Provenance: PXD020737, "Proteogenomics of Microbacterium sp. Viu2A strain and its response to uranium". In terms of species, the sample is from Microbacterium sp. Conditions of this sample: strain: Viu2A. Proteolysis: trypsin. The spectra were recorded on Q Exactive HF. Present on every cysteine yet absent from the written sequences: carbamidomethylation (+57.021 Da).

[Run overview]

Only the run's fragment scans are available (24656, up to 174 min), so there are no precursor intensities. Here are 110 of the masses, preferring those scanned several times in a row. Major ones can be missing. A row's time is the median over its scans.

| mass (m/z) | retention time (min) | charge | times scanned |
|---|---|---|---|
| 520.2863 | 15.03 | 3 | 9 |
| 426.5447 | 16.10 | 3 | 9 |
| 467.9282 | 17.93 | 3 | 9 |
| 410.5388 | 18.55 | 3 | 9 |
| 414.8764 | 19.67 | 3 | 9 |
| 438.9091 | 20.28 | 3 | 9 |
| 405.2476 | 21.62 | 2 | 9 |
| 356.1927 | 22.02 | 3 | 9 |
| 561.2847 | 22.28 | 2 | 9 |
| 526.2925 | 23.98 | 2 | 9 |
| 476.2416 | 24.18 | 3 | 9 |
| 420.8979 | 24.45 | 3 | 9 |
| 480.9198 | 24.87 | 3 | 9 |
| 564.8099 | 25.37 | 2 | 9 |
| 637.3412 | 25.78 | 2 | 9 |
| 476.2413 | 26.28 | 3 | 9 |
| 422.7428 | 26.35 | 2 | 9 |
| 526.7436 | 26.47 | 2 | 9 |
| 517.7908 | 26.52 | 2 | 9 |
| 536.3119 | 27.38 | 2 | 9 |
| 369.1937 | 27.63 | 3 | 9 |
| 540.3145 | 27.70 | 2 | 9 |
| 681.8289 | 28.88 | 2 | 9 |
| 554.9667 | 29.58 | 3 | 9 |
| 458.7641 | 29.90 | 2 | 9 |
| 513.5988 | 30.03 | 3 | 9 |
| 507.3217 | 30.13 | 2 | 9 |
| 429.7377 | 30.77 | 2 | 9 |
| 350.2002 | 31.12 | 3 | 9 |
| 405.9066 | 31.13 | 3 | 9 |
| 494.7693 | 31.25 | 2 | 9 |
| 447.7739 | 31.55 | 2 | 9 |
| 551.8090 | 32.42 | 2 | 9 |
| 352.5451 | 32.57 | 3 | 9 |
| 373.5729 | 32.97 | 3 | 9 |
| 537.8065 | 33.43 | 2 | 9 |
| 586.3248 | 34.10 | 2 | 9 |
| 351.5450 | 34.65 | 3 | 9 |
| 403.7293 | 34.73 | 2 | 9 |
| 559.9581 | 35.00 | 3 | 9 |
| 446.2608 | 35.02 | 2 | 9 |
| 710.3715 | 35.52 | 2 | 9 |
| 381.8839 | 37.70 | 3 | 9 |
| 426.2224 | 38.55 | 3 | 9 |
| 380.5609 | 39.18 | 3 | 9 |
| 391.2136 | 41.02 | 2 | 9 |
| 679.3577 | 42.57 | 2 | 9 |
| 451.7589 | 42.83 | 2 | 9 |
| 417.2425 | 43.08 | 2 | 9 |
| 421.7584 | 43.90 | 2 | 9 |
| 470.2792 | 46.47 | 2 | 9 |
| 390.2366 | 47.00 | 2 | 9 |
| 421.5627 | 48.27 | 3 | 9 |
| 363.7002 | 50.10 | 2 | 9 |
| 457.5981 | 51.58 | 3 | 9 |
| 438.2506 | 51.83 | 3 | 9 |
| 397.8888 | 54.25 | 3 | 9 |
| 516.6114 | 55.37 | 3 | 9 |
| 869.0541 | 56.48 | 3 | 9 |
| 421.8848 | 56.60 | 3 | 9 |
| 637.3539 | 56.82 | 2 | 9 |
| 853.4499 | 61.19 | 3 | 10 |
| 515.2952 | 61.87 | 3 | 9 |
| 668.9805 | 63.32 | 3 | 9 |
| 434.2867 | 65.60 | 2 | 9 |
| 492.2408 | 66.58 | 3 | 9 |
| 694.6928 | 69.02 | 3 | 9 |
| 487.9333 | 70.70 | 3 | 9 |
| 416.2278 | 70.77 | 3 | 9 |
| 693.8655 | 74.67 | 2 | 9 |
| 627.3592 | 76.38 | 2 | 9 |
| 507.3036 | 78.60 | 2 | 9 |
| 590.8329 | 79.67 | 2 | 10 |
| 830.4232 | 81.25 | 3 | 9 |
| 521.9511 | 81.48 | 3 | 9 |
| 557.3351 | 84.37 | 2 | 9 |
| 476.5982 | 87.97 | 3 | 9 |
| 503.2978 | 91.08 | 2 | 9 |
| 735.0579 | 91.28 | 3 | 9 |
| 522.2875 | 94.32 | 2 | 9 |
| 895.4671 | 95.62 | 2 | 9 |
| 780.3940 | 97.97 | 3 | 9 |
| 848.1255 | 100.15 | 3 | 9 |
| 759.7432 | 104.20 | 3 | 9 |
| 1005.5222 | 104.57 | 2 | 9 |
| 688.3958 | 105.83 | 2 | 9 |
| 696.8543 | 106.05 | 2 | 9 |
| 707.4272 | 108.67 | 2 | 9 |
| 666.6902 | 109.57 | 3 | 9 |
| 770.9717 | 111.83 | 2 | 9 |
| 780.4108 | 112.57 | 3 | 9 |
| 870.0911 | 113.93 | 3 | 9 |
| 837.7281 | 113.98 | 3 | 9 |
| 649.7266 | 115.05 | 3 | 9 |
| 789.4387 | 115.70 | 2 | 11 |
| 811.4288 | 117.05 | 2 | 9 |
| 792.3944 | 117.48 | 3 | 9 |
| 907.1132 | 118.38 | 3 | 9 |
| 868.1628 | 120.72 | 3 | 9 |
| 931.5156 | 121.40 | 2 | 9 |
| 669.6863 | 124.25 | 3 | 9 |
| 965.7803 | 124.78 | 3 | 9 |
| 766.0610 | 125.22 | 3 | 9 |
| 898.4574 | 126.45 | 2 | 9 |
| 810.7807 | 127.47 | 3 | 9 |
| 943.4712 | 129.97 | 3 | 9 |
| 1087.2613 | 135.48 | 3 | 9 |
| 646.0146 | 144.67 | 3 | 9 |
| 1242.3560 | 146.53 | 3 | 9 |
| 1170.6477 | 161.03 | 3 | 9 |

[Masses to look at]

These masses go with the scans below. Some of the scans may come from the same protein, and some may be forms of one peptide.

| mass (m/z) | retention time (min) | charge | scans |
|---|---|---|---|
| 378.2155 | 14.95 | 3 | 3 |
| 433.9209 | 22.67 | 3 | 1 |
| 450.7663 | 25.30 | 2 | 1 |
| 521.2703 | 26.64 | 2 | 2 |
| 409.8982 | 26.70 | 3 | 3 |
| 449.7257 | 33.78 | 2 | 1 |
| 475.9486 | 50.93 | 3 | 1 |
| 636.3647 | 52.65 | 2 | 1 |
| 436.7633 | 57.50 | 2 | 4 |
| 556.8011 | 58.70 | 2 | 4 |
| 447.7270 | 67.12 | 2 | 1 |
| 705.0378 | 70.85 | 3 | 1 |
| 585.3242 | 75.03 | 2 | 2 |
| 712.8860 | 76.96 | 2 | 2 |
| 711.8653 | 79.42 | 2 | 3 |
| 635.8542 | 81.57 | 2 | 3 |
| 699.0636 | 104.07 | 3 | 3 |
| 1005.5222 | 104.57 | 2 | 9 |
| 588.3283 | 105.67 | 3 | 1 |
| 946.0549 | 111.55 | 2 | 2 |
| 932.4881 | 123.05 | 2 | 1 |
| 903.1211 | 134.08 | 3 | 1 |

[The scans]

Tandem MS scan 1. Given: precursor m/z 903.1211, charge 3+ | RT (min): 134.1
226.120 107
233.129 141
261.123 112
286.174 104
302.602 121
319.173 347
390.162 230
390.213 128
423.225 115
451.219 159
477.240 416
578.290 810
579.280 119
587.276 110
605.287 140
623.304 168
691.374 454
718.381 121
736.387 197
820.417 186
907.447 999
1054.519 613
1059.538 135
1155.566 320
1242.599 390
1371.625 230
Peak annotations:
y3	319.173
y4	390.213
y5	477.240
y6	578.290
y7	691.374
y8	820.417
y9	907.447
y10	1054.519
y11	1155.566
y12	1242.599
b4	451.219
b7	736.387
b7-H2O	718.381
a4	423.225
internal-AGP	226.120
internal-PY-CO	233.129
internal-PY	261.123
internal-ITA	286.174
Assignment: ISSYITALVAGPYESTFSELTSASGR, 99%
Source protein: Aminopeptidase N (pepN, A0AAD4A065, Microbacterium maritypicum)

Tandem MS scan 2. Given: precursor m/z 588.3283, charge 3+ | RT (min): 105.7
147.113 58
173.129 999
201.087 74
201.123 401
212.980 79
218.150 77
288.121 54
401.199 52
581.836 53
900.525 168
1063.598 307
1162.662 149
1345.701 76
Peak annotations:
y1	147.113
y2	218.150
y9	900.525
y10	1063.598
y11	1162.662
y11++	581.836
b2	201.123
b4	401.199
a2	173.129
internal-AE	201.087
internal-AES	288.121
Assignment: SLAESIVYGALRGVEAK, 90%
Source protein: 30S ribosomal protein S7 (rpsG, A0ACD4B4C4, Microbacterium maritypicum)

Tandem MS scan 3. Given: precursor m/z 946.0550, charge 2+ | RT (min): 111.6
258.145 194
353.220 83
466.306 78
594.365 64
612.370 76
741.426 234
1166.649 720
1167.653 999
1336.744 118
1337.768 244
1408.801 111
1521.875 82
Peak annotations:
y7	741.426
y11	1166.649
y13	1336.744
b3	258.145
b7	612.370
b4-H2O	353.220
b5-H2O	466.306
b7-H2O	594.365
y11 M+1	1167.653
Assignment: SVAILAGLPQTVPGLAVER, 90%
Source protein: Thiolase family protein (NMQ05_08500, A0ACD4BAB6, Microbacterium maritypicum)

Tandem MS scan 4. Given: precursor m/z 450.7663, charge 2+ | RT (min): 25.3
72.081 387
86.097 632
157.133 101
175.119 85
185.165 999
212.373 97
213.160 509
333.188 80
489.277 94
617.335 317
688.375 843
Peak annotations:
y1	175.119
y3	333.188
y5	489.277
y7	617.335
y8	688.375
b2	213.160
a2	185.165
immonium V	72.081
immonium L/I	86.097
Assignment: VLAGAGVASR, 98%
Source protein: Pseudouridine synthase (F6W70_10690, A0AAD3X8E8, Microbacterium maritypicum)

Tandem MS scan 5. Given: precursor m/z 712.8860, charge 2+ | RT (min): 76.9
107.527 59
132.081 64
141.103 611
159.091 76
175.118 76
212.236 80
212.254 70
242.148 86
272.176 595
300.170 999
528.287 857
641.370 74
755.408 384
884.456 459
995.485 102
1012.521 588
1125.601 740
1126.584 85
Peak annotations:
y1	175.118
y6	528.287
y7	641.370
y8	755.408
y9	884.456
y10	1012.521
y11	1125.601
b2	300.170
y10-NH3	995.485
a2	272.176
internal-IQ	242.148
immonium W	159.091
Assignment: IWIQENLPGAGAR, 99%
Source protein: Glycerol-3-phosphate dehydrogenase/oxidase (F6W70_07620, A0AAD3X6D5, Microbacterium maritypicum)

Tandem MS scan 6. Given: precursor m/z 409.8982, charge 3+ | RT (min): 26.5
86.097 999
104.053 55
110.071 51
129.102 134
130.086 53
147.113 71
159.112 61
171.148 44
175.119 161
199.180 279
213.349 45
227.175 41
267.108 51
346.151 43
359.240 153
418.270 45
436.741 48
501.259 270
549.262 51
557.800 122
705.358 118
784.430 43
Peak annotations:
y1	175.119
y3	359.240
y8++	436.741
y9++	501.259
y10++	557.800
b2	227.175
a2	199.180
immonium L/I	86.097
Assignment: IIEANGRDIAR, 99%
Source protein: Gamma-glutamyl phosphate reductase (proA, A0AAD4A0K4, Microbacterium maritypicum)

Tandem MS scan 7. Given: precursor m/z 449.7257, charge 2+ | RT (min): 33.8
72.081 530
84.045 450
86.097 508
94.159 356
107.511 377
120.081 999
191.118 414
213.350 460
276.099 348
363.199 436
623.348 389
Peak annotations:
y3	363.199
y5	623.348
b2	276.099
immonium Q-NH3	84.045
immonium L/I	86.097
immonium F	120.081
Assignment: M[+15.9949]QFISTR, 90%
Source protein: Threonine synthase (thrC, A0A4Y4B651, Microbacterium maritypicum)

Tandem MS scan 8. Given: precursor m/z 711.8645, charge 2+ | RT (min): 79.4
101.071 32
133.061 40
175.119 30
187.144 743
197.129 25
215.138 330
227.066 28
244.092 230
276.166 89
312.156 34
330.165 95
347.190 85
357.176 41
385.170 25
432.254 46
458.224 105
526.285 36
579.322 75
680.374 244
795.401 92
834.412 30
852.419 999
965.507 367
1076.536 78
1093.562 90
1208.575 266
Peak annotations:
y1	175.119
y2	276.166
y4	432.254
y5	579.322
y6	680.374
y7	795.401
y8	852.419
y9	965.507
y10	1093.562
y11	1208.575
b2	215.138
b3	330.165
b4	458.224
y8-H2O	834.412
y10-NH3	1076.536
b2-H2O	197.129
b3-H2O	312.156
a2	187.144
internal-DQ	244.092
internal-LDQ	357.176
immonium Q	101.071
Assignment: TLDQIGDTFGVTR, 99%
Source protein: RNA polymerase sigma factor (NMQ05_08380, A0ACD4BAZ8, Microbacterium maritypicum)

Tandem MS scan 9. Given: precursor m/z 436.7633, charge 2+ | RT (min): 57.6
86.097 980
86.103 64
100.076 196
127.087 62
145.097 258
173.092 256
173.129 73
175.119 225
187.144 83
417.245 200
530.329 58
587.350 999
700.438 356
Peak annotations:
y1	175.119
y3	417.245
y4	530.329
y5	587.350
y6	700.438
b2	173.092
a2	145.097
immonium L/I	86.097
Assignment: ATIGLLER, 99%
Source protein: Thiolase family protein (NMQ05_08500, A0ACD4BAB6, Microbacterium maritypicum)

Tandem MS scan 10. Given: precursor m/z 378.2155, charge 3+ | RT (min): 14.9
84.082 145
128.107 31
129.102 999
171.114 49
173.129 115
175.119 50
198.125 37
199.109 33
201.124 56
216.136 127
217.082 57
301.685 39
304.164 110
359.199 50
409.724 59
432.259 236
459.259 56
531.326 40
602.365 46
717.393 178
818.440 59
Peak annotations:
y1	175.119
y2	304.164
y3	432.259
y4	531.326
y5	602.365
y5++	301.685
y6	717.393
y6++	359.199
y7	818.440
y7++	409.724
y8++	459.259
b2	216.136
b2-H2O	198.125
b2-NH3	199.109
internal-AV	171.114
internal-VT-CO	173.129
internal-VT	201.124
internal-TD	217.082
immonium K-NH3	84.082
Assignment: SKVTDAVKER, 99%
Source protein: Aminopeptidase N (pepN, A0AAD4A065, Microbacterium maritypicum)

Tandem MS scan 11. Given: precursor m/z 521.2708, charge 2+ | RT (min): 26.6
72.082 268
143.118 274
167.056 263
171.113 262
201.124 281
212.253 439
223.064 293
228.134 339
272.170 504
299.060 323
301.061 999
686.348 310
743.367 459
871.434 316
Peak annotations:
y6	686.348
y7	743.367
y9	871.434
b2	171.113
b3	228.134
a2	143.118
immonium V	72.082
Assignment: VAGAGPGLEDR, 90%
Source protein: Malate synthase A (aceB, A0ACD4B455, Microbacterium maritypicum)

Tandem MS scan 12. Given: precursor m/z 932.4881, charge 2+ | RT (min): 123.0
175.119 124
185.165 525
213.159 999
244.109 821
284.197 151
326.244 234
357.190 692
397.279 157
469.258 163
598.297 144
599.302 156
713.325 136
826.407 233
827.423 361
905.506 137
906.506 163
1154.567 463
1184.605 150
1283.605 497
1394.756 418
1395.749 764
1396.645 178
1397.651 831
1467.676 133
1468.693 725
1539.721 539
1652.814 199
Peak annotations:
y1	175.119
y3	469.258
y4	598.297
y5	713.325
y6	826.407
y11	1396.645
y12	1467.676
b2	213.159
b3	326.244
b4	397.279
a2	185.165
internal-VLA	284.197
Assignment: LVLAANENNVLDEFFR, 99%
Source protein: Threonine synthase (thrC, A0A4Y4B651, Microbacterium maritypicum)

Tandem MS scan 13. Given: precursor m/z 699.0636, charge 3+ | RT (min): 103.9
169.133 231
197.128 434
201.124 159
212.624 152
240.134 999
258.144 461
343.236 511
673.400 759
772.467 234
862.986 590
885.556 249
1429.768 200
Peak annotations:
y6	673.400
y7	772.467
y8	885.556
y13	1429.768
y16++	862.986
b2	201.124
b3	258.144
b3-H2O	240.134
internal-PV-CO	169.133
internal-PV	197.128
Assignment: ISGLPVVDDEGKLVGIITNR, 90%
Source protein: IMP dehydrogenase (guaB, A0ACD4B9H0, Microbacterium maritypicum)

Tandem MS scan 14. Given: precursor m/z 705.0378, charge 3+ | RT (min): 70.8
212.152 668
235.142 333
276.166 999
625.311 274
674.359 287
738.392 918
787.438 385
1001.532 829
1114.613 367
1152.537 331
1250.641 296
Peak annotations:
y2	276.166
y7	674.359
y8	787.438
y10	1001.532
y11	1114.613
Assignment: LKADESFAHIDVIGGNVATR, 90%
Source protein: a variant or close relative of IMP dehydrogenase (guaB, A0ACD4B9H0, Microbacterium maritypicum)

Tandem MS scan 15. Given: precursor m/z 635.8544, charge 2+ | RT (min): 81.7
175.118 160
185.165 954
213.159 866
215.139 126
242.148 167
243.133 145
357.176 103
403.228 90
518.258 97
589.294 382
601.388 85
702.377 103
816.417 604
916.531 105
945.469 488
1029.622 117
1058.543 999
Peak annotations:
y1	175.118
y3	403.228
y4	518.258
y5	589.294
y6	702.377
y7	816.417
y8	945.469
y9	1058.543
b2	213.159
a2	185.165
internal-LE-CO	215.139
internal-LE	243.133
internal-LEN	357.176
Assignment: LVLENLADVER, 99%
Source protein: Aminopeptidase N (pepN, A0AAD4A065, Microbacterium maritypicum)

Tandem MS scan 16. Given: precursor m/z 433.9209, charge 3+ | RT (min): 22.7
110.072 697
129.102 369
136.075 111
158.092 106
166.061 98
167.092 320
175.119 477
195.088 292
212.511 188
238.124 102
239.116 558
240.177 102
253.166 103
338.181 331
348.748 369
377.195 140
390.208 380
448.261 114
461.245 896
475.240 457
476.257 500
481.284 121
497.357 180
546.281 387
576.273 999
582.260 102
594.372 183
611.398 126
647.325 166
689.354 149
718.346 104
Peak annotations:
y1	175.119
y3	390.208
y4	461.245
y5	576.273
y6	689.354
b4	497.357
b5	611.398
y1-NH3	158.092
b2-NH3	253.166
b4-H2O++	240.177
b5-NH3	594.372
Assignment: IRKVNLDANTR, 99%
Source protein: Translational GTPase TypA (typA, A0ACD4B2Q7, Microbacterium maritypicum)

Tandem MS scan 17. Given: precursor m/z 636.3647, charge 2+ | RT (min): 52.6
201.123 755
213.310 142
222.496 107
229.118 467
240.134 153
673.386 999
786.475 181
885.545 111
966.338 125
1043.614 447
Peak annotations:
y6	673.386
y7	786.475
y8	885.545
y10	1043.614
b2	229.118
a2	201.123
Assignment: VEGTVLPQTISK, 90%
Source protein: Pseudouridine synthase (F6W70_10690, A0AAD3X8E8, Microbacterium maritypicum)

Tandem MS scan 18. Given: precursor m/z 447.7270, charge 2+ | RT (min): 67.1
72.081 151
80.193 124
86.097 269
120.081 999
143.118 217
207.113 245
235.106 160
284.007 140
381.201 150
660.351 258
Peak annotations:
y5	660.351
b2	235.106
a2	207.113
immonium V	72.081
immonium F	120.081
Assignment: FSVEWAR, 60%
Source protein: Glycoside hydrolase family 1 protein (F6W70_04565, A0AAD3X3M7, Microbacterium maritypicum), if the peptide is right

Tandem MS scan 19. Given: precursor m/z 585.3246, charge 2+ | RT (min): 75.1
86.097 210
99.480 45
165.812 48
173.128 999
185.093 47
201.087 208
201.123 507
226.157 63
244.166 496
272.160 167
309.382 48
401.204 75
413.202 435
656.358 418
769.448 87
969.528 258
Peak annotations:
y2	244.166
y6	656.358
y7	769.448
y9	969.528
b2	201.123
b3	272.160
b4	401.204
y2-H2O	226.157
a2	173.128
internal-PS	185.093
internal-AE	201.087
internal-PSLD	413.202
immonium L/I	86.097
Assignment: SLAELPSLDPK, 99%
Source protein: Glycerol-3-phosphate dehydrogenase/oxidase (F6W70_07620, A0AAD3X6D5, Microbacterium maritypicum)

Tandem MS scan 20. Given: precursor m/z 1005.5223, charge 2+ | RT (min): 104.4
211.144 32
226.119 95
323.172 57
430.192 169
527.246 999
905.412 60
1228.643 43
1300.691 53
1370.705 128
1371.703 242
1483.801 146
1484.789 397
Peak annotations:
y4	430.192
y5	527.246
b8	905.412
b11	1228.643
b13	1370.705
b14	1483.801
internal-PI	211.144
internal-PQ	226.119
internal-PPQ	323.172
Assignment: VGVYSFDHPIIAALPPQGE, 90%
Source protein: Ferredoxin family protein (NMQ05_11790, A0ACD4B2L4, Microbacterium maritypicum)

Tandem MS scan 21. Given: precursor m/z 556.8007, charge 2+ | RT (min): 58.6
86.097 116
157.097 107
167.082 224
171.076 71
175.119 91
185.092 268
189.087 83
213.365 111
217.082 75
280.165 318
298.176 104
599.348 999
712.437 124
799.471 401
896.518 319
Peak annotations:
y1	175.119
y5	599.348
y6	712.437
y7	799.471
y8	896.518
b2	217.082
a2	189.087
internal-PS-CO	157.097
internal-PS-H2O	167.082
internal-PS	185.092
internal-PSL-H2O	280.165
internal-PSL	298.176
immonium L/I	86.097
Assignment: TDPSLPEVVR, 99%
Source protein: M20/M25/M40 family metallo-hydrolase (NMQ05_09200, A0ACD4BAY0, Microbacterium maritypicum)

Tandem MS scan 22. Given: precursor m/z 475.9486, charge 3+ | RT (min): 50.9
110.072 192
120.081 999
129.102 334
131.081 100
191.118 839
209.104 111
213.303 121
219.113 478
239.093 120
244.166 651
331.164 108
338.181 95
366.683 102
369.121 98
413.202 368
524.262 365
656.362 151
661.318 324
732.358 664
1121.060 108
Peak annotations:
y2	244.166
y6	656.362
b2++	129.102
Assignment: KKSLAELPSLDPK, 90%
Source protein: Glycerol-3-phosphate dehydrogenase/oxidase (F6W70_07620, A0AAD3X6D5, Microbacterium maritypicum)

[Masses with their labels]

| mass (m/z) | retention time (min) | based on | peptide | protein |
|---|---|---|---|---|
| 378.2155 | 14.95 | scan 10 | SKVTDAVKER | pepN |
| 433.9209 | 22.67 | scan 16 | IRKVNLDANTR | typA |
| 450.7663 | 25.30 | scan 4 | VLAGAGVASR | Pseudouridine synthase (A0AAD3X8E8) |
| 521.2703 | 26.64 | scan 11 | VAGAGPGLEDR | aceB |
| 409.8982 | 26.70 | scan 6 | IIEANGRDIAR | proA |
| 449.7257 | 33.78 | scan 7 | M[+15.9949]QFISTR | thrC |
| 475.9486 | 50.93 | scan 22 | KKSLAELPSLDPK | Glycerol-3-phosphate dehydrogenase/oxidase (A0AAD3X6D5) |
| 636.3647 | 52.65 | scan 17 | VEGTVLPQTISK | Pseudouridine synthase (A0AAD3X8E8) |
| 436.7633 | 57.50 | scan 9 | ATIGLLER | Thiolase family protein (A0ACD4BAB6) |
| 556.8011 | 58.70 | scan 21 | TDPSLPEVVR | M20/M25/M40 family metallo-hydrolase (A0ACD4BAY0) |
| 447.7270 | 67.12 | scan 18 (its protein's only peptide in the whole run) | FSVEWAR (uncertain) | Glycoside hydrolase family 1 protein (A0AAD3X3M7), if the peptide is right (rests on one peptide) |
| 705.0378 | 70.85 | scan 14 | LKADESFAHIDVIGGNVATR | a variant or close relative of guaB |
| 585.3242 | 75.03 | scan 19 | SLAELPSLDPK | Glycerol-3-phosphate dehydrogenase/oxidase (A0AAD3X6D5) |
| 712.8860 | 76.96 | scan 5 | IWIQENLPGAGAR | Glycerol-3-phosphate dehydrogenase/oxidase (A0AAD3X6D5) |
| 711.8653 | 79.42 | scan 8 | TLDQIGDTFGVTR | RNA polymerase sigma factor (A0ACD4BAZ8) |
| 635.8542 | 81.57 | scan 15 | LVLENLADVER | pepN |
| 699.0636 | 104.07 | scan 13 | ISGLPVVDDEGKLVGIITNR | guaB |
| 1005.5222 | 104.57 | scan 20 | VGVYSFDHPIIAALPPQGE | Ferredoxin family protein (A0ACD4B2L4) |
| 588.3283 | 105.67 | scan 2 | SLAESIVYGALRGVEAK | rpsG |
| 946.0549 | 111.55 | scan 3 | SVAILAGLPQTVPGLAVER | Thiolase family protein (A0ACD4BAB6) |
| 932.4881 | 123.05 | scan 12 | LVLAANENNVLDEFFR | thrC |
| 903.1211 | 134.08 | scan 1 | ISSYITALVAGPYESTFSELTSASGR | pepN |

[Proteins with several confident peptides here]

- Scans 1, 10 and 15: 3 peptides of Aminopeptidase N (pepN, A0AAD4A065, Microbacterium maritypicum). These scans cover residues 186-211, 285-294 and 829-839 of its 850 residues.
- Scans 3 and 9: 2 peptides of Thiolase family protein (NMQ05_08500, A0ACD4BAB6, Microbacterium maritypicum). These scans cover residues 38-45 and 75-93 of its 401 residues.
- Scans 4 and 17: 2 peptides of Pseudouridine synthase (F6W70_10690, A0AAD3X8E8, Microbacterium maritypicum). These scans cover residues 22-31 and 153-164 of its 268 residues.
- Scans 5, 19 and 22: 3 peptides of Glycerol-3-phosphate dehydrogenase/oxidase (F6W70_07620, A0AAD3X6D5, Microbacterium maritypicum). These scans cover residues 166-178 and 444-456 of its 569 residues.
- Scans 7 and 12: 2 peptides of Threonine synthase (thrC, A0A4Y4B651, Microbacterium maritypicum). These scans cover residues 1-7 and 276-291 of its 467 residues.
- Scans 13 and 14: 2 peptides of IMP dehydrogenase (guaB, A0ACD4B9H0, Microbacterium maritypicum) or of its close relatives.